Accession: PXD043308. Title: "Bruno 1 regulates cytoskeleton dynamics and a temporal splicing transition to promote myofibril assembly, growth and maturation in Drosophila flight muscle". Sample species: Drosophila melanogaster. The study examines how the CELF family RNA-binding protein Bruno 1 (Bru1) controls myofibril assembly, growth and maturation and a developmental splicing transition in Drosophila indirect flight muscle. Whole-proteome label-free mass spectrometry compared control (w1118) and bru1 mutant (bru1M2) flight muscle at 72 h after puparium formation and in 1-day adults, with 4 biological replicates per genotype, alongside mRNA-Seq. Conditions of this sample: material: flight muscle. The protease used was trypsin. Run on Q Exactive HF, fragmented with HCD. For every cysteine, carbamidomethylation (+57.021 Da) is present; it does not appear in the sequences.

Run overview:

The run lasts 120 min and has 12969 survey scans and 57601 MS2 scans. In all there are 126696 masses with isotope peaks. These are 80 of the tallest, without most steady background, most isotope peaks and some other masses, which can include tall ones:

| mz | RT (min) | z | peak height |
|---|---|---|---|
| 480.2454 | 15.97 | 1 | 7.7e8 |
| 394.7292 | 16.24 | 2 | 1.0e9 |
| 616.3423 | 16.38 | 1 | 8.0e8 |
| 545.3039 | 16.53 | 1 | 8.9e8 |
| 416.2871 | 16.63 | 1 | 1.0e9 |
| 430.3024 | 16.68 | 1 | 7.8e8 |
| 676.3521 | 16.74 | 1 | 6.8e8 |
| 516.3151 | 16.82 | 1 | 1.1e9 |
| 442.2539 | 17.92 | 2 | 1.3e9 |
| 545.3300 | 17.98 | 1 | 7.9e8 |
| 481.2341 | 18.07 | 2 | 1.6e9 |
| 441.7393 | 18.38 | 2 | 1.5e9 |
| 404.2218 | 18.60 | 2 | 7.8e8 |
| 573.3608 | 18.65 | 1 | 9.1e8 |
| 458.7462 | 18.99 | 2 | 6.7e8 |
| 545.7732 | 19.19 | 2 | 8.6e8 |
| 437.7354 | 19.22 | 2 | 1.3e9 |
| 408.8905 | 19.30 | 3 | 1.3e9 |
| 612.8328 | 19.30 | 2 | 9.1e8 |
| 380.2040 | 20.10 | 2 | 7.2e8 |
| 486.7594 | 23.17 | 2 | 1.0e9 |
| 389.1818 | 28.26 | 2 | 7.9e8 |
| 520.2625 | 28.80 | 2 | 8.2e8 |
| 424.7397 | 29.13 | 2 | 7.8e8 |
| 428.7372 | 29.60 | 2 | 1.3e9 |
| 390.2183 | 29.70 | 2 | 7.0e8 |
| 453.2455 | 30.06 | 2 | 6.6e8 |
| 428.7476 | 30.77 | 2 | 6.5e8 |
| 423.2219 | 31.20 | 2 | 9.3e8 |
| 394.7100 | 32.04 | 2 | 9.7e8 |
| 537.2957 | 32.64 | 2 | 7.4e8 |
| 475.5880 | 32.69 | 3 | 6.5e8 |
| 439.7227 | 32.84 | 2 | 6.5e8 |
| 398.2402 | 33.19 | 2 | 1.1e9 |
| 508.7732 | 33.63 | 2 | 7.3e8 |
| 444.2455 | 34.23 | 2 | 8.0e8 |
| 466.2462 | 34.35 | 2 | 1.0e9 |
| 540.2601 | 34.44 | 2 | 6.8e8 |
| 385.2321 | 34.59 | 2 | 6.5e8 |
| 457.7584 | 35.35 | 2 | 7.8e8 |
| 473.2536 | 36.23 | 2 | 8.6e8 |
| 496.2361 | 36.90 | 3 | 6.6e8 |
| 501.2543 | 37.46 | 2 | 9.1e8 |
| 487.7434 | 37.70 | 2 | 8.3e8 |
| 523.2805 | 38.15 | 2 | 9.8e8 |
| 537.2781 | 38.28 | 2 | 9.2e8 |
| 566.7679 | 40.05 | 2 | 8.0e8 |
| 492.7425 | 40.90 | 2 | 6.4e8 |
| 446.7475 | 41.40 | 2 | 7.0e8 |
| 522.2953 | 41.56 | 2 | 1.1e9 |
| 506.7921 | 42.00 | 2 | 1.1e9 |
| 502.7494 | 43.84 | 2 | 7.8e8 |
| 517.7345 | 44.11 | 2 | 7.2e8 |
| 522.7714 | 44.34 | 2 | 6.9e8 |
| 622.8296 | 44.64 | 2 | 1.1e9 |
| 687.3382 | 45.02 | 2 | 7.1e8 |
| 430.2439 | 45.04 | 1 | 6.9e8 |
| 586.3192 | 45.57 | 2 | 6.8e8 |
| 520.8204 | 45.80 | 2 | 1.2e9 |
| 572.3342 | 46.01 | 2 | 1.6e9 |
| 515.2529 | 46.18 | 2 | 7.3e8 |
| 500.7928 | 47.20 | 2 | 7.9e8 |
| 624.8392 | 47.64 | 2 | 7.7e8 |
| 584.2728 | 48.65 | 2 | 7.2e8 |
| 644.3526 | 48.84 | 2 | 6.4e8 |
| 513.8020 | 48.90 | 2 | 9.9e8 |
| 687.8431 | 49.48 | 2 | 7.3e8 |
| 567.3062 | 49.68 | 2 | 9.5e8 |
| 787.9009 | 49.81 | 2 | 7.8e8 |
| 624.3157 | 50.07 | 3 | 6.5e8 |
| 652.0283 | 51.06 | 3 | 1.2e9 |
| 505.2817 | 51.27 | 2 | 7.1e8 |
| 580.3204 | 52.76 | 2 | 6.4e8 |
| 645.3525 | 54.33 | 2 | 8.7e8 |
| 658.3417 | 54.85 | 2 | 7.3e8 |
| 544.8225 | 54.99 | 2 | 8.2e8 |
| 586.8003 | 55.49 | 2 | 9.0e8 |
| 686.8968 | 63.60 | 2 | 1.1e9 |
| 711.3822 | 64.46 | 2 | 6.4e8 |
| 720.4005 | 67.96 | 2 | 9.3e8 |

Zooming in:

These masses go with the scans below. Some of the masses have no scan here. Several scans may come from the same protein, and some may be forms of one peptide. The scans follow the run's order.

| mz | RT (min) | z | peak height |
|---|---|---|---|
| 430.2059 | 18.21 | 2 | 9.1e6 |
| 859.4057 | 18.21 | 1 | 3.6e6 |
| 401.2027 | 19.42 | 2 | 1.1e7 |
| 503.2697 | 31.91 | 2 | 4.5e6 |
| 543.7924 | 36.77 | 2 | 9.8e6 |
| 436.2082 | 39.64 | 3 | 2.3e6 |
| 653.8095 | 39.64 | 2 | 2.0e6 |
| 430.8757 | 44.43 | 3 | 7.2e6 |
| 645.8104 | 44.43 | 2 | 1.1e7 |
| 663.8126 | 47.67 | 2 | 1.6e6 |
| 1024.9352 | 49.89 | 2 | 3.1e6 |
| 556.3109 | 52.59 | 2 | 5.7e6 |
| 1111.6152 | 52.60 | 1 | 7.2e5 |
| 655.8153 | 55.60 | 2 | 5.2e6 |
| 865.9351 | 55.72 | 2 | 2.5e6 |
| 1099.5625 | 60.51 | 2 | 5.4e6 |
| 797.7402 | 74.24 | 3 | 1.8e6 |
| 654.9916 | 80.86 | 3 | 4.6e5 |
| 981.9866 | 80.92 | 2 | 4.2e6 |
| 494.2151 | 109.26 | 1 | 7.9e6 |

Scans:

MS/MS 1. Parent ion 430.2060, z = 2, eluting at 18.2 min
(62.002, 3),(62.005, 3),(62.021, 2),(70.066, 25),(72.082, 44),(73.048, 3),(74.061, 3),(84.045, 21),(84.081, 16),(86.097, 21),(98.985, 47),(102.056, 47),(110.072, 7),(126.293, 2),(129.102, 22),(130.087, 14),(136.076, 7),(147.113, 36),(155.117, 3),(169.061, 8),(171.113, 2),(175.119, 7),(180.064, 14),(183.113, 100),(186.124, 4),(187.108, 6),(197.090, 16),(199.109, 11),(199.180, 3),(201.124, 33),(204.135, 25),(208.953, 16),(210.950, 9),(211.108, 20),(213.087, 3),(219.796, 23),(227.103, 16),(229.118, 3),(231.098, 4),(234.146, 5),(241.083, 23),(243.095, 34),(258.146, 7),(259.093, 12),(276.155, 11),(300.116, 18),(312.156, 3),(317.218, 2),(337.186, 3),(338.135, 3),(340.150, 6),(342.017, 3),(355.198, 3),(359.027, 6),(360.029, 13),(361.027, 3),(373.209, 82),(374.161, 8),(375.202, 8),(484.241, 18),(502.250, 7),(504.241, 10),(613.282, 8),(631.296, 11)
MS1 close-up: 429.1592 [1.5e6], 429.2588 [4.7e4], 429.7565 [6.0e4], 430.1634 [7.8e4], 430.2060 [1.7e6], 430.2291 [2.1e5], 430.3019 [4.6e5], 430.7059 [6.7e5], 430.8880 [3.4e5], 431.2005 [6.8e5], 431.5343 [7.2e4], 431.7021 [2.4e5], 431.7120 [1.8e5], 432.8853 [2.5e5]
Rank 1: EVEEPEK 99%
Source protein: Ryanodine receptor (RyR, Q24498)
Assignments:
147.11 y1
276.16 y2
373.21 y3
502.25 y4
631.30 y5
229.12 b2
129.10 y1-18
130.09 y1-17
258.15 y2-18
355.20 y3-18
484.24 y4-18
613.28 y5-18
211.11 b2-18
340.15 b3-18
102.06 a1
201.12 a2
70.07 immonium P
72.08 immonium V
84.05 immonium E-18
84.08 immonium K-17

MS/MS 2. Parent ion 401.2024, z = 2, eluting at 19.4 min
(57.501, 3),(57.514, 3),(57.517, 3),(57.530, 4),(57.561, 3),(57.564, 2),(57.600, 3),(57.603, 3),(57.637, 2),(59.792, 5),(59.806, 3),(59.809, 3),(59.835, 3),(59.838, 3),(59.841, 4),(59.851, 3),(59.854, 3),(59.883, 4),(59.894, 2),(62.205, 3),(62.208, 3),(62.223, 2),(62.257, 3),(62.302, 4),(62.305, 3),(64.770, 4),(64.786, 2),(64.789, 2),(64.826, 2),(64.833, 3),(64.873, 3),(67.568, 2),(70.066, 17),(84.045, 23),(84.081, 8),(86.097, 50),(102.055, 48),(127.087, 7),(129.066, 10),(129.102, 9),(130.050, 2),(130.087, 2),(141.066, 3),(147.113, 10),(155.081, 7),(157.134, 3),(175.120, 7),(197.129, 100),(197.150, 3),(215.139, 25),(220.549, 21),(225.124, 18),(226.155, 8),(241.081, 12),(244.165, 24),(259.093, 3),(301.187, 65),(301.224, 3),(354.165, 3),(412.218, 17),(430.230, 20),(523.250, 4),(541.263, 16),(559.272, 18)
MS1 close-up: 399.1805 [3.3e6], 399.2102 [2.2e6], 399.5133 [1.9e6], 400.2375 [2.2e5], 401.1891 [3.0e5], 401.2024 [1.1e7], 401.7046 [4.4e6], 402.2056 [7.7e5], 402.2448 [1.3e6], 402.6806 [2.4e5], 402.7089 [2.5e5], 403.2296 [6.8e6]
Rank 1: ELEEGPK 95%
Source protein: Ryanodine receptor (RyR, Q24498)
Assignments:
147.11 y1
244.17 y2
301.19 y3
430.23 y4
559.27 y5
129.10 y1-18
130.09 y1-17
226.16 y2-18
412.22 y4-18
541.26 y5-18
225.12 b2-18
354.17 b3-18
102.06 a1
215.14 a2
127.09 int. GP-28
155.08 int. GP
241.08 int. EE-18
259.09 int. EE
70.07 immonium P
84.05 immonium E-18
84.08 immonium K-17
86.10 immonium L/I

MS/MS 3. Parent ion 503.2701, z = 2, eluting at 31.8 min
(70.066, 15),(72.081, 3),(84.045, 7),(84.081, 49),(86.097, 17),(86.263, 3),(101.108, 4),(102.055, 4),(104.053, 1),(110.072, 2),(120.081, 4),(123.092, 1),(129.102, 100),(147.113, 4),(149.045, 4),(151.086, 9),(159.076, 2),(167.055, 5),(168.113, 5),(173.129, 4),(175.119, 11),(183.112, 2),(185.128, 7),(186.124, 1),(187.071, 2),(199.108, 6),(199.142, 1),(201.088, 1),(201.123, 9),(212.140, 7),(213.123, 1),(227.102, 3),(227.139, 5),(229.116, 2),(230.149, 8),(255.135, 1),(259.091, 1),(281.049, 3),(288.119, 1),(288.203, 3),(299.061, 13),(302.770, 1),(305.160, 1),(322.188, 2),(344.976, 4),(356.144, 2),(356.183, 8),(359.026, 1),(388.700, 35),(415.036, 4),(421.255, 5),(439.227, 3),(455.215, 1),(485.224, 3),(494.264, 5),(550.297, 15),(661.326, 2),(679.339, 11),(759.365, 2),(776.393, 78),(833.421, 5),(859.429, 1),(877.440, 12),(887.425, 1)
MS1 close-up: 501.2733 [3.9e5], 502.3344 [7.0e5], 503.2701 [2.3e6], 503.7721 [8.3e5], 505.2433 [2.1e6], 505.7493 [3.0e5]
Rank 1: KTPEEVFR 99%
Source protein: Ryanodine receptor (RyR, Q24498)
Assignments:
175.12 y1
322.19 y2
421.26 y3
550.30 y4
679.34 y5
776.39 y6
388.70 y6^2
877.44 y7
439.23 y7^2
230.15 b2
305.16 y2-17
661.33 y5-18
759.37 y6-17
859.43 y7-18
212.14 b2-18
213.12 b2-17
101.11 a1
494.26 prec-18^2
199.11 int. TP
201.12 int. EV-28
227.10 int. PE
229.12 int. EV
259.09 int. EE
356.14 int. PEE
455.22 int. PEEV
70.07 immonium P
72.08 immonium V
84.05 immonium E-18
84.08 immonium K-17
102.06 immonium E
120.08 immonium F

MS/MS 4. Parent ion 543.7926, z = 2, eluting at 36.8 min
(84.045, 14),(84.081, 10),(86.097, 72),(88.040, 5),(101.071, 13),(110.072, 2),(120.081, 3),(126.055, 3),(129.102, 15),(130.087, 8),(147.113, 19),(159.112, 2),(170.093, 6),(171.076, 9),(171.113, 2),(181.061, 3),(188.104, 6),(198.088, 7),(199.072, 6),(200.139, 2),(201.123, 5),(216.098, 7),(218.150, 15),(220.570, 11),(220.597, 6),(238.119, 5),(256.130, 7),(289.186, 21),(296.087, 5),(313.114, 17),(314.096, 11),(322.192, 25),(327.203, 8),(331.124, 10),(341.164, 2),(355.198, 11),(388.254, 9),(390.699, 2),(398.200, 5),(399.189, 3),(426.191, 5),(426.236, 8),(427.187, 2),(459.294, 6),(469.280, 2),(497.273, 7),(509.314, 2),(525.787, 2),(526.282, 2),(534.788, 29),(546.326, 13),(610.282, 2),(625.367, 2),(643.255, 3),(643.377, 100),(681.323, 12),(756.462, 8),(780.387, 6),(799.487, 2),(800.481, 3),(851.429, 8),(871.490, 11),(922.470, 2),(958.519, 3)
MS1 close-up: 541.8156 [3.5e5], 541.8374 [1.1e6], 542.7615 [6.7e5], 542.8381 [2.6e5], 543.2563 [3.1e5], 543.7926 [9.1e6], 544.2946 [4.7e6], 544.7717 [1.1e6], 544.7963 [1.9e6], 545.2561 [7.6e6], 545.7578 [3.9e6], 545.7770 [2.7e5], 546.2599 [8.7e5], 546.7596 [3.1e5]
Rank 1: QSDLPSAVAAK 99%
Source protein: Ryanodine receptor (RyR, Q24498)
Assignments:
147.11 y1
218.15 y2
289.19 y3
388.25 y4
459.29 y5
546.33 y6
643.38 y7
322.19 y7^2
756.46 y8
871.49 y9
958.52 y10
216.10 b2
331.12 b3
129.10 y1-18
130.09 y1-17
200.14 y2-18
201.12 y2-17
625.37 y7-18
198.09 b2-18
199.07 b2-17
313.11 b3-18
314.10 b3-17
427.19 b4-17
610.28 b6-18
681.32 b7-18
780.39 b8-18
851.43 b9-18
922.47 b10-18
101.07 a1
188.10 a2
534.79 prec-18^2
171.11 int. AV
238.12 int. PSA-18
256.13 int. PSA
355.20 int. PSAV
426.24 int. PSAVA
497.27 int. PSAVAA
84.05 immonium Q-17
84.08 immonium K-17
86.10 immonium L/I
88.04 immonium D

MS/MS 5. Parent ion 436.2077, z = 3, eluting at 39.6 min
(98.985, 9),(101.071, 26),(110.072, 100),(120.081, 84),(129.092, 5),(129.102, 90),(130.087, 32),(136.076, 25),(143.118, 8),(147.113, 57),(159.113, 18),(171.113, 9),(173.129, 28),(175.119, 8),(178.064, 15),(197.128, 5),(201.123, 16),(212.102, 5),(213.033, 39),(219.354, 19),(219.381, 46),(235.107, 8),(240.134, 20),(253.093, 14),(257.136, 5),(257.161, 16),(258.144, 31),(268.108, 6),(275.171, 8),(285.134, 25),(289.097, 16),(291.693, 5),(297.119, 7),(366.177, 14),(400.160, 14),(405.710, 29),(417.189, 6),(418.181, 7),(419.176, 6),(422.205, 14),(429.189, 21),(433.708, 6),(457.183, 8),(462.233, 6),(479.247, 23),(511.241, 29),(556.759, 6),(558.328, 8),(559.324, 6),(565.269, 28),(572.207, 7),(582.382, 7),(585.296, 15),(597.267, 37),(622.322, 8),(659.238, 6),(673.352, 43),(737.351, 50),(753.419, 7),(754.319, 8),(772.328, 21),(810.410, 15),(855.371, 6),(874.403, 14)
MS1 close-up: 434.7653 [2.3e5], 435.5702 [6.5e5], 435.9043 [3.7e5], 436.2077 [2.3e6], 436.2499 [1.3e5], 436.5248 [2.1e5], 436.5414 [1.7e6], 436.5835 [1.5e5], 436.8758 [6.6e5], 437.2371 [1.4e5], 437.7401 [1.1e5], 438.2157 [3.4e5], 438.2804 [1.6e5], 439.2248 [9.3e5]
Rank 1: LGDFHDSLM[Oxidation]QK 99%
Source protein: Ryanodine receptor (RyR, Q24498)
Assignments:
147.11 y1
275.17 y2
422.21 y3
622.32 y5
737.35 y6
874.40 y7
511.24 y8^2
597.27 y10^2
171.11 b2
772.33 b7
129.10 y1-18
130.09 y1-17
257.16 y2-18
558.33 y5-64
673.35 y6-64
810.41 y7-64
565.27 y10-64^2
754.32 b7-18
143.12 a2
258.14 a3
173.13 int. SL-28
201.12 int. SL
253.09 int. HD
285.13 int. FH
400.16 int. DFH
457.18 int. GDFH
101.07 immonium Q
110.07 immonium H
120.08 immonium F

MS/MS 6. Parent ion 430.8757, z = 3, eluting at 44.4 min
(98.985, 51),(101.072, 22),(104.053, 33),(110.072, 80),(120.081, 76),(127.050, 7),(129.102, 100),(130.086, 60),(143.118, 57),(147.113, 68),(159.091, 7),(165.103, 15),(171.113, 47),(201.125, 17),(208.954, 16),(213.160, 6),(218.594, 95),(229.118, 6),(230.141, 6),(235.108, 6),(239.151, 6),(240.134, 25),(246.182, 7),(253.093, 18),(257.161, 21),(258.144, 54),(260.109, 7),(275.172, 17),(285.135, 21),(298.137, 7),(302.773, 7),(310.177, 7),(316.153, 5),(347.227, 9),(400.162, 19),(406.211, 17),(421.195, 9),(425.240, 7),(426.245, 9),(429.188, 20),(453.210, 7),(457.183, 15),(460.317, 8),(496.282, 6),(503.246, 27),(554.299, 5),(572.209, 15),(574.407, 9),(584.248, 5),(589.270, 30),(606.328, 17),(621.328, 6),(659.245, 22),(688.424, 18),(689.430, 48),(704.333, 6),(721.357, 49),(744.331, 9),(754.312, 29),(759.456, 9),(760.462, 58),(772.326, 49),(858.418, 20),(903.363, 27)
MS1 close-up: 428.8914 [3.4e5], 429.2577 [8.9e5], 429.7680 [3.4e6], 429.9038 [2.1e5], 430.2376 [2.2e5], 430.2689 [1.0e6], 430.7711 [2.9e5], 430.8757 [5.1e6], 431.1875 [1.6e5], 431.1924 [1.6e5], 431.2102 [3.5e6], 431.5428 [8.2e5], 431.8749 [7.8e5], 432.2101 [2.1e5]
Against scan 5, the neutral mass is about 16.00 Da lighter. The peaks in common include that scan's b2, b7, y1 and y2. Moved by the same mass, divided by the ion's charge: that scan's y3 to 406.21, y5 to 606.33, y6 to 721.36, y7 to 858.42, y8^2 to 503.25.
Rank 1: LGDFHDSLMQK 99%
Source protein: Ryanodine receptor (RyR, Q24498)
Assignments:
147.11 y1
275.17 y2
406.21 y3
606.33 y5
721.36 y6
858.42 y7
503.25 y8^2
589.27 y10^2
171.11 b2
772.33 b7
129.10 y1-18
130.09 y1-17
257.16 y2-18
704.33 y6-17
421.20 y7-17^2
754.31 b7-18
143.12 a2
258.14 a3
744.33 a7
201.13 int. SL
253.09 int. HD
260.11 int. MQ
285.14 int. FH
316.15 int. DSL
400.16 int. DFH
453.21 int. HDSL
457.18 int. GDFH
101.07 immonium Q
104.05 immonium M
110.07 immonium H
120.08 immonium F

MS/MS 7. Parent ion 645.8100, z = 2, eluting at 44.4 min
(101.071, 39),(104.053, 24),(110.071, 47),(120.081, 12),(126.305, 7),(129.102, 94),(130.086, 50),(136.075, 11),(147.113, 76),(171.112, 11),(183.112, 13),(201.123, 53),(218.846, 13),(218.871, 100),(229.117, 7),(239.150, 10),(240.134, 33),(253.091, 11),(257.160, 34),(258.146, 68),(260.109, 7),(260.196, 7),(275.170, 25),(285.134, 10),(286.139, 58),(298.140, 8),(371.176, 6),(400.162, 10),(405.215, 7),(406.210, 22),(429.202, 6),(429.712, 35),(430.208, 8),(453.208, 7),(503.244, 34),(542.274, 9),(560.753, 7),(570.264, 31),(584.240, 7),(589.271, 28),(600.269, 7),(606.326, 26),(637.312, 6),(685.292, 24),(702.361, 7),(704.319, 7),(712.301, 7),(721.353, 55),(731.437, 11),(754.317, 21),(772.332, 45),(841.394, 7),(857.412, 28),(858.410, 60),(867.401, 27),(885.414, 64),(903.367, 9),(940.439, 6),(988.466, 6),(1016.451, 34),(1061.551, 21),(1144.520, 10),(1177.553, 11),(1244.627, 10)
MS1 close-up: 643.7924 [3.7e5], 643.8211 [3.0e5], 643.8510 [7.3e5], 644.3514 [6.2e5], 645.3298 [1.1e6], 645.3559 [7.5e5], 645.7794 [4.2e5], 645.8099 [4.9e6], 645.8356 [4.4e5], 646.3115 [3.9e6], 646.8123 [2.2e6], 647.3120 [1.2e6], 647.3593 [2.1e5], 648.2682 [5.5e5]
The same neutral mass as scan 6, in a different charge state and at about the same time. Recurring here: that scan's y1, y2, y3, y5, y6, y7, y8^2 and y10^2.
Rank 1: LGDFHDSLMQK 99%
Source protein: Ryanodine receptor (RyR, Q24498)
Assignments:
147.11 y1
275.17 y2
406.21 y3
606.33 y5
721.35 y6
858.41 y7
429.71 y7^2
503.24 y8^2
560.75 y9^2
589.27 y10^2
171.11 b2
286.14 b3
570.26 b5
685.29 b6
772.33 b7
885.41 b8
1016.45 b9
1144.52 b10
129.10 y1-18
130.09 y1-17
257.16 y2-18
704.32 y6-17
841.39 y7-17
988.47 y8-17
754.32 b7-18
867.40 b8-18
258.15 a3
542.27 a5
857.41 a8
183.11 int. SL-18
201.12 int. SL
253.09 int. HD
285.13 int. FH
400.16 int. DFH
453.21 int. HDSL
101.07 immonium Q
104.05 immonium M
110.07 immonium H
120.08 immonium F

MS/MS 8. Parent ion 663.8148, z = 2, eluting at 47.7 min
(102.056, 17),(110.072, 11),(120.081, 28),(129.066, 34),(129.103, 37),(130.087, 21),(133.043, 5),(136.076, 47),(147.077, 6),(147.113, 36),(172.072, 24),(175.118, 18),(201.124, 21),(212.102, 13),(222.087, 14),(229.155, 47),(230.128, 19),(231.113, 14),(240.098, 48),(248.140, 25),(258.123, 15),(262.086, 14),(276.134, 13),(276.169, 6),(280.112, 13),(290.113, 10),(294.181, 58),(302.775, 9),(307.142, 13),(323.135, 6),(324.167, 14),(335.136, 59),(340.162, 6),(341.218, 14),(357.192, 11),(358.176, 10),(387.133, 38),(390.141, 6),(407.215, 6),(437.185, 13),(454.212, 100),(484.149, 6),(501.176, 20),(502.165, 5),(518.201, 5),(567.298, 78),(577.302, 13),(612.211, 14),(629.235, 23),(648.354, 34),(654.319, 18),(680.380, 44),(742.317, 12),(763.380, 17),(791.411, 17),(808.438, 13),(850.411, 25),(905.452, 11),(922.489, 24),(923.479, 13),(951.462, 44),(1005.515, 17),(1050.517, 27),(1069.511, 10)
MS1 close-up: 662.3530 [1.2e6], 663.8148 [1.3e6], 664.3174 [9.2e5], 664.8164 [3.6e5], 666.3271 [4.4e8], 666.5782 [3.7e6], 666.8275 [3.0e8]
Rank 1: EQM[Oxidation]NQILCFK 99%
Source protein: Ryanodine receptor (RyR, Q24498)
Assignments:
147.11 y1
294.18 y2
454.21 y3
567.30 y4
680.38 y5
808.44 y6
922.49 y7
1069.51 y8
129.10 y1-18
130.09 y1-17
276.17 y2-18
437.19 y3-17
791.41 y6-17
905.45 y7-17
1005.52 y8-64
240.10 b2-18
387.13 b3-18
501.18 b4-18
502.17 b4-17
629.24 b5-18
742.32 b6-18
102.06 a1
262.09 int. M[Oxidation]N
390.14 int. QM[Oxidation]N
518.20 int. QM[Oxidation]NQ
120.08 immonium F
133.04 immonium C(cam)

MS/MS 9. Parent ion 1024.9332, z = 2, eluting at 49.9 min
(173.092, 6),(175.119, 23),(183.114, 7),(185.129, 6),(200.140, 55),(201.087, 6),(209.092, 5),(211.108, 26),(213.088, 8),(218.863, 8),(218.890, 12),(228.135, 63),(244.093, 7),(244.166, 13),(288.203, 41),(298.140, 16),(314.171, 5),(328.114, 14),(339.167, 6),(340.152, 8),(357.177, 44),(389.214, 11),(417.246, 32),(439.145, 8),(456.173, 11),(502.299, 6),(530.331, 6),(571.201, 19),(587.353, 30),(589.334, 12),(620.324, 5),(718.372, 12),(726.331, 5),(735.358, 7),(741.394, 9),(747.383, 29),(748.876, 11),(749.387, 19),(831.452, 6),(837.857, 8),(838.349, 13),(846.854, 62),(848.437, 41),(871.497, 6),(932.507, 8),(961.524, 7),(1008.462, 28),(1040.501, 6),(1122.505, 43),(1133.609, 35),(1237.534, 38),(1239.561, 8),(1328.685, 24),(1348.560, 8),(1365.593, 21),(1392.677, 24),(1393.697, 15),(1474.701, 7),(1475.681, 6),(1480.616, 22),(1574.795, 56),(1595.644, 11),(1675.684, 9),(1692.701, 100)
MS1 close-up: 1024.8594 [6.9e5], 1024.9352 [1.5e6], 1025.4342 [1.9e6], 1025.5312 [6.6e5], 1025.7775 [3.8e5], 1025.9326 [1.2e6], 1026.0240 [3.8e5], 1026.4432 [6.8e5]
Rank 1: NLEPDDQDNCTCGLELR 99%
Source protein: Ryanodine receptor (RyR, Q24498)
Assignments:
175.12 y1
288.20 y2
417.25 y3
530.33 y4
587.35 y5
747.38 y6
848.44 y7
1008.46 y8
1122.51 y9
1237.53 y10
1365.59 y11
1480.62 y12
1595.64 y13
1692.70 y14
846.85 y14^2
228.14 b2
357.18 b3
1348.56 y11-17
1675.68 y14-17
211.11 b2-17
339.17 b3-18
340.15 b3-17
200.14 a2
213.09 int. PD
244.09 int. DQ
328.11 int. PDD
456.17 int. PDDQ
571.20 int. PDDQD

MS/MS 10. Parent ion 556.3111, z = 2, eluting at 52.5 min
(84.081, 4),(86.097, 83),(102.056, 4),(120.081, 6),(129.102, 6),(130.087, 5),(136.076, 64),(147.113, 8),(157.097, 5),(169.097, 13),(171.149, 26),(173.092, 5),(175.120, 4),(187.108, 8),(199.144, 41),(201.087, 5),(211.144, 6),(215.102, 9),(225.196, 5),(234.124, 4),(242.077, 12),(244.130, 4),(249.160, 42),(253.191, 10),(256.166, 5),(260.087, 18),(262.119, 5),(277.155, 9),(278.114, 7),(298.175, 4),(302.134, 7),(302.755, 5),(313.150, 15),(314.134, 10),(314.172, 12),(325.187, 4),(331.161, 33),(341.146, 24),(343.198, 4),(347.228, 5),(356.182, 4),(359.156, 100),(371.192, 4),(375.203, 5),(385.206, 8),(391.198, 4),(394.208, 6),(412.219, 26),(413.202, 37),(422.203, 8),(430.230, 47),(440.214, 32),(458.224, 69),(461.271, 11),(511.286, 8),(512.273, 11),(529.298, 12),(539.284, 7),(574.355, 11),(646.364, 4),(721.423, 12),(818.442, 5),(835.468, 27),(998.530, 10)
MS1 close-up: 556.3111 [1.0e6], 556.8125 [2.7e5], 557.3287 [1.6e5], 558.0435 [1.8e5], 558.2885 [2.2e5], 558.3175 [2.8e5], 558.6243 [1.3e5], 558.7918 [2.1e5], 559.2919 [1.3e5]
Rank 1: IYNFINTVK 98%
Source protein: Ryanodine receptor (RyR, Q24498) (or a close relative)
Assignments:
147.11 y1
347.23 y3
461.27 y4
574.36 y5
721.42 y6
835.47 y7
998.53 y8
277.16 b2
391.20 b3
129.10 y1-18
130.09 y1-17
818.44 y7-17
249.16 a2
375.20 int. NFI
84.08 immonium K-17
86.10 immonium L/I
120.08 immonium F
136.08 immonium Y

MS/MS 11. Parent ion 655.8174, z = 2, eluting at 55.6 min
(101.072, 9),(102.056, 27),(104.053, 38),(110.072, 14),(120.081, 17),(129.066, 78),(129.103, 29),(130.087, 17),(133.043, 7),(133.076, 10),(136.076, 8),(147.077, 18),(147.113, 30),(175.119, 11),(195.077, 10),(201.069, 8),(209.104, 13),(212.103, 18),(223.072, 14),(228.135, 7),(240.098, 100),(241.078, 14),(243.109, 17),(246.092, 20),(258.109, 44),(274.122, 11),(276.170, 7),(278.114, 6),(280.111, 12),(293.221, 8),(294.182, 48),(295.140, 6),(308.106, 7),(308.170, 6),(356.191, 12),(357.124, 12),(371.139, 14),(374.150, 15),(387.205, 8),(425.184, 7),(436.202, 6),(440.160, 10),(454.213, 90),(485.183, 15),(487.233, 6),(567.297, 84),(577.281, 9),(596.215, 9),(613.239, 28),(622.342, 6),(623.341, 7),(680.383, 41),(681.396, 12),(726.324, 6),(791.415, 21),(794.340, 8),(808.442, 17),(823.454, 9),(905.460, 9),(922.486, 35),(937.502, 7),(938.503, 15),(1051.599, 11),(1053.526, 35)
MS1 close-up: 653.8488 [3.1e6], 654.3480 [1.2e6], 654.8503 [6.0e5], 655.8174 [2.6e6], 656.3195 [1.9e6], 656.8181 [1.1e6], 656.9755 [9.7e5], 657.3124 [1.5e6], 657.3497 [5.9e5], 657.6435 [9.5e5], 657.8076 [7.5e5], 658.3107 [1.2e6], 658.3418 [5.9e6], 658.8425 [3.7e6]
Compared with scan 8, this peptide measures about 15.99 Da lighter. The peaks in common include scan 8's y1, y2, y3, y4, y5, y6 and y7. Shifted by that mass: that scan's y8 to 1053.53.
Rank 1: EQMNQILCFK 99%
Source protein: Ryanodine receptor (RyR, Q24498)
Assignments:
147.11 y1
294.18 y2
454.21 y3
567.30 y4
680.38 y5
808.44 y6
922.49 y7
1053.53 y8
258.11 b2
129.10 y1-18
130.09 y1-17
276.17 y2-18
436.20 y3-18
791.42 y6-17
905.46 y7-17
240.10 b2-18
371.14 b3-18
485.18 b4-18
613.24 b5-18
726.32 b6-18
102.06 a1
243.11 int. NQ
246.09 int. MN
274.12 int. LC
280.11 int. CF-28
308.11 int. CF
356.19 int. NQI
374.15 int. QMN
387.21 int. ILC
487.23 int. MNQI
101.07 immonium Q
104.05 immonium M
120.08 immonium F
133.04 immonium C(cam)

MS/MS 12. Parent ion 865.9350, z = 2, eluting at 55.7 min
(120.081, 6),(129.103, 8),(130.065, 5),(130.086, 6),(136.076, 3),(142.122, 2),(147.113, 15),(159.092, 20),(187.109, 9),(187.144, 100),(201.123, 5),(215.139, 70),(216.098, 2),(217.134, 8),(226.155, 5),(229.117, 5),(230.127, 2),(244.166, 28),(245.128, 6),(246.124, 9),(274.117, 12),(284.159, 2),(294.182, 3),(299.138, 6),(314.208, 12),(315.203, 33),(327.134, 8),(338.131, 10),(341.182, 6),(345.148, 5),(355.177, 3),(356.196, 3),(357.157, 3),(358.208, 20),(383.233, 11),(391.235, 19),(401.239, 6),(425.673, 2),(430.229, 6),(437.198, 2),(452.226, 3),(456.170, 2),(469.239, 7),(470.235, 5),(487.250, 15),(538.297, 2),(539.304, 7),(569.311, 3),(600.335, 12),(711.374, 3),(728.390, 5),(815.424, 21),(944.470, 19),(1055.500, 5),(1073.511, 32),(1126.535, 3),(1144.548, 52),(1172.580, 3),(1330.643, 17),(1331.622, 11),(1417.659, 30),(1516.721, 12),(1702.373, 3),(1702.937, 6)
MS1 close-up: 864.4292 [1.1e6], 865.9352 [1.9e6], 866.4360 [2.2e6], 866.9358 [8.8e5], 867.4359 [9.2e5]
Rank 1: TIVSWAEESQIENPK 99%
Source protein: Ryanodine receptor (RyR, Q24498)
Assignments:
147.11 y1
244.17 y2
358.21 y3
487.25 y4
600.34 y5
728.39 y6
815.42 y7
944.47 y8
1073.51 y9
1144.55 y10
1417.66 y12
1516.72 y13
215.14 b2
314.21 b3
401.24 b4
129.10 y1-18
130.09 y1-17
226.16 y2-18
341.18 y3-17
469.24 y4-18
711.37 y6-17
1055.50 y9-18
1126.54 y10-18
383.23 b4-18
569.31 b5-18
187.14 a2
187.11 int. VS
216.10 int. SQ
246.12 int. SW-28
274.12 int. SW
159.09 immonium W

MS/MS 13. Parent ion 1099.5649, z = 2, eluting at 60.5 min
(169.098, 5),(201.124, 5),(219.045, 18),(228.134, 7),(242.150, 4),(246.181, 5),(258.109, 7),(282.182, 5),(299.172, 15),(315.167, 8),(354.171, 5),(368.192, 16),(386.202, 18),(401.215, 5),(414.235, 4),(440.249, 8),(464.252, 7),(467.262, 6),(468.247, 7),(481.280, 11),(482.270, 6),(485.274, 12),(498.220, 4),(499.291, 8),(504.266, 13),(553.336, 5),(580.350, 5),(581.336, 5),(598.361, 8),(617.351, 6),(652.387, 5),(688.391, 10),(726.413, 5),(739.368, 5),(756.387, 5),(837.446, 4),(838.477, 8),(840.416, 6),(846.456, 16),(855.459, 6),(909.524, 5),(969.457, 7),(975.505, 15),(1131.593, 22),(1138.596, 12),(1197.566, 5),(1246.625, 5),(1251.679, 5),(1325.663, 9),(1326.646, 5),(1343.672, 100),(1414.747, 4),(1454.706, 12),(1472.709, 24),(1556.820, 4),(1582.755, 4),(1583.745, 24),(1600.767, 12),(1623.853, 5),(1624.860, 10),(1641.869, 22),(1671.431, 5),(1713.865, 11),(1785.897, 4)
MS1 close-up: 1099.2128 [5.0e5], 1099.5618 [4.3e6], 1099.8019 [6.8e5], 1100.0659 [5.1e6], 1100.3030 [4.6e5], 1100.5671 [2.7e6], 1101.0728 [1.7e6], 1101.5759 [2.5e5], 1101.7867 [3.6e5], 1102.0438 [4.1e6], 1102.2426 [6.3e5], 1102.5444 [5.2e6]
Rank 1: VSLNALQEPDGVEGTAIEEVK 99%
Source protein: Ryanodine receptor (RyR, Q24498)
Assignments:
246.18 y2
504.27 y4
617.35 y5
688.39 y6
846.46 y8
975.51 y9
1131.59 y11
1246.63 y12
1343.67 y13
1472.71 y14
1600.77 y15
1713.87 y16
414.24 b4
485.27 b5
598.36 b6
726.41 b7
855.46 b8
1325.66 y13-18
1326.65 y13-17
1454.71 y14-18
1582.76 y15-18
1583.75 y15-17
169.10 b2-18
282.18 b3-18
467.26 b5-18
468.25 b5-17
580.35 b6-18
581.34 b6-17
837.45 b8-18
201.12 int. SL
228.13 int. LN
242.15 int. LQ
258.11 int. QE
299.17 int. LNA
315.17 int. SLN
386.20 int. SLNA
498.22 int. PDGVE

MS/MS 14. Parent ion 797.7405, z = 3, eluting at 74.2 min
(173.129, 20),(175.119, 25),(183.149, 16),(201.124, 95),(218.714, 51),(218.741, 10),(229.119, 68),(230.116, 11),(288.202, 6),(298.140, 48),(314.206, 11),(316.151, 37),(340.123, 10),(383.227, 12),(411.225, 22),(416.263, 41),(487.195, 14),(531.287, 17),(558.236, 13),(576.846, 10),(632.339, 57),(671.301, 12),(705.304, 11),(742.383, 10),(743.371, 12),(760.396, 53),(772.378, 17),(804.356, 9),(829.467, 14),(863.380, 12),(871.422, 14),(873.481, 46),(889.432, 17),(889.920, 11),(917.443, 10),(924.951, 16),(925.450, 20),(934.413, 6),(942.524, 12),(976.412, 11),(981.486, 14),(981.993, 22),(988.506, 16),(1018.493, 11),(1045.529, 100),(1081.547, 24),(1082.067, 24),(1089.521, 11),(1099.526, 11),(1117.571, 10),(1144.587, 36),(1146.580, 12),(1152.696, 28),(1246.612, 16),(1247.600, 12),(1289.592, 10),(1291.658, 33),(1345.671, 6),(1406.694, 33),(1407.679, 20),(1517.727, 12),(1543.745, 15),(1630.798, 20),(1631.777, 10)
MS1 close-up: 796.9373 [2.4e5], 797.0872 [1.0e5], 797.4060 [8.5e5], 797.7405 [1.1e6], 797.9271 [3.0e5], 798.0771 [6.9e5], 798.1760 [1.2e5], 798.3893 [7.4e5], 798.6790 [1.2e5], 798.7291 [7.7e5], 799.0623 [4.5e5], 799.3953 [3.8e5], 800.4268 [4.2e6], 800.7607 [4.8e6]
Rank 1: VESIIAFSHDFVGDLQTDQLR at M+1 99%
Source protein: Ryanodine receptor (RyR, Q24498)
Assignments:
175.12 y1
288.20 y2
416.26 y3
531.29 y4
632.34 y5
760.40 y6
873.48 y7
988.51 y8
1045.53 y9
1144.59 y10
1291.66 y11
1406.69 y12
1543.75 y13
772.38 y13^2
889.43 y15^2
924.95 y16^2
981.49 y17^2
1081.55 y19^2
229.12 b2
316.15 b3
1099.53 b10
1246.61 b11
1345.67 b12
1517.73 b14
1630.80 b15
742.38 y6-18
743.37 y6-17
298.14 b3-18
411.23 b4-18
871.42 b16-17^2
201.12 a2
314.21 int. SII
340.12 int. SHD
487.20 int. FSHD
925.45 y16^2+i
981.99 y17^2+i

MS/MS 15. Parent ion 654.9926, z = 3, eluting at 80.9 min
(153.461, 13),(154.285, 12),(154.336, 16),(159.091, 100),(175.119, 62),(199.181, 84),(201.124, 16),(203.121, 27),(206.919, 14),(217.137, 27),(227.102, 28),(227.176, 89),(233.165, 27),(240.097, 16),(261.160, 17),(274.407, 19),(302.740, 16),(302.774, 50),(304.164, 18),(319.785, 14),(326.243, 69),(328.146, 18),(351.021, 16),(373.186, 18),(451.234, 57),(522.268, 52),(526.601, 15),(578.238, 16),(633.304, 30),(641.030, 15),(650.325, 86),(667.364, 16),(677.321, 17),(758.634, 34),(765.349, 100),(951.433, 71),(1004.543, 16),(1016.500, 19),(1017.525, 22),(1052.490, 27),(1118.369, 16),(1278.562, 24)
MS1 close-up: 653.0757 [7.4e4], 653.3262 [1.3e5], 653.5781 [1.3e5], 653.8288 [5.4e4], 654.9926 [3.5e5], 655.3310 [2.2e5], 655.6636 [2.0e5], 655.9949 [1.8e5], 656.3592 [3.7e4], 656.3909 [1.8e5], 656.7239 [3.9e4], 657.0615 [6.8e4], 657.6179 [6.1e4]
Rank 1: LLVMIDPETWDQAFER 99%
Source protein: Ryanodine receptor (RyR, Q24498)
Assignments:
175.12 y1
304.16 y2
451.23 y3
522.27 y4
650.33 y5
765.35 y6
951.43 y7
1052.49 y8
1278.56 y10
227.18 b2
326.24 b3
633.30 y5-17
199.18 a2
227.10 int. PE
159.09 immonium W

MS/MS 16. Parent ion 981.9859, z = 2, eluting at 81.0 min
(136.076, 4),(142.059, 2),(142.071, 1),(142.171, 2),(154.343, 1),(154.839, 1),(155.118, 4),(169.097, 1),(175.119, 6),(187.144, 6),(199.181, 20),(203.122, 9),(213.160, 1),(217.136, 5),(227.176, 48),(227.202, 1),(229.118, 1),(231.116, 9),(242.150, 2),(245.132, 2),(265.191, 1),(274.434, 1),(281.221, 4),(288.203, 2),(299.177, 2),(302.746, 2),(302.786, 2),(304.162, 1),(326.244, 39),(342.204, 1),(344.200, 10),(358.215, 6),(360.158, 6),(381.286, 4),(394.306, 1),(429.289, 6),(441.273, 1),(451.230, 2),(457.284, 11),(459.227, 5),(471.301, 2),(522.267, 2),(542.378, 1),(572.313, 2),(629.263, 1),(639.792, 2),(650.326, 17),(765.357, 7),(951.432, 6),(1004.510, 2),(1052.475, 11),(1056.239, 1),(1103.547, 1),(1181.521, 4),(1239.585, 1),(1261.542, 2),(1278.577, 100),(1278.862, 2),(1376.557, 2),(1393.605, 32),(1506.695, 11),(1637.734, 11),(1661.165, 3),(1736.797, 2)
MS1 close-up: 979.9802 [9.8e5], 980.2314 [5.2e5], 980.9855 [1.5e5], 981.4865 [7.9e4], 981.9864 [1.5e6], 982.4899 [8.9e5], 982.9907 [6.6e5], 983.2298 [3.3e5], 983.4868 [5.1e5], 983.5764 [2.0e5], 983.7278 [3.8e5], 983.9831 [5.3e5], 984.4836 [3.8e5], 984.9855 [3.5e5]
Same neutral mass as scan 15, at another charge and at about the same time. Recurring here: scan 15's y2, y3, y4, y5, y6, y7, y8 and y10.
Rank 1: LLVMIDPETWDQAFER 99%
Source protein: Ryanodine receptor (RyR, Q24498)
Assignments:
175.12 y1
304.16 y2
451.23 y3
522.27 y4
650.33 y5
765.36 y6
951.43 y7
1052.48 y8
1181.52 y9
1278.58 y10
639.79 y10^2
1393.61 y11
1506.70 y12
1637.73 y13
1736.80 y14
227.18 b2
326.24 b3
457.28 b4
1261.54 y10-17
199.18 a2
429.29 a4
203.12 int. VM-28
213.16 int. LV
217.14 int. MI-28
229.12 int. ID
231.12 int. VM
245.13 int. MI
344.20 int. LVM
360.16 int. MID
459.23 int. VMID

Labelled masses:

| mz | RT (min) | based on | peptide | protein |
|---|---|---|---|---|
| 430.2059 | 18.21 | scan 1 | EVEEPEK | RyR |
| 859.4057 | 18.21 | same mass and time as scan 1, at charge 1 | EVEEPEK | RyR |
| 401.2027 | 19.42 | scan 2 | ELEEGPK | RyR |
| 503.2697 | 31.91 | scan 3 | KTPEEVFR | RyR |
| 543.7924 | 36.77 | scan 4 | QSDLPSAVAAK | RyR |
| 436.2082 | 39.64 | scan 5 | LGDFHDSLM[Oxidation]QK | RyR |
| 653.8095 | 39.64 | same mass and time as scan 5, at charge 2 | LGDFHDSLM[Oxidation]QK | RyR |
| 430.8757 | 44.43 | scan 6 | LGDFHDSLMQK | RyR |
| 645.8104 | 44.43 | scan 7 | LGDFHDSLMQK | RyR |
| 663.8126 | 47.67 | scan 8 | EQM[Oxidation]NQILCFK | RyR |
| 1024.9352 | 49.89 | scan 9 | NLEPDDQDNCTCGLELR | RyR |
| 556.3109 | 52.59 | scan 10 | IYNFINTVK | RyR (or a close relative) |
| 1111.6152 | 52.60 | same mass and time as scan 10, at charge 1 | IYNFINTVK | RyR (or a close relative) |
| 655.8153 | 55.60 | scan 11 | EQMNQILCFK | RyR |
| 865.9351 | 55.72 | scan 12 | TIVSWAEESQIENPK | RyR |
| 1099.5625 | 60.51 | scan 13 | VSLNALQEPDGVEGTAIEEVK | RyR |
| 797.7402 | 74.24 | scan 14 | VESIIAFSHDFVGDLQTDQLR at M+1 | RyR |
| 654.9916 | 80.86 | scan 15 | LLVMIDPETWDQAFER | RyR |
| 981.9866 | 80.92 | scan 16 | LLVMIDPETWDQAFER | RyR |
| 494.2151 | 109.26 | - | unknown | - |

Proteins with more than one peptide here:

- Scans 1, 2, 3, 4, 5, 6, 7, 8, 9, 10, 11, 12, 13, 14, 15 and 16: 12 peptides of Ryanodine receptor (RyR, Q24498). These scans cover residues 1963-1978, 2017-2037, 2044-2054, 2065-2091, 2094-2125, 2132-2162 and 2168-2182 of its 5127 residues. 1 of the peptides could also come from a close relative.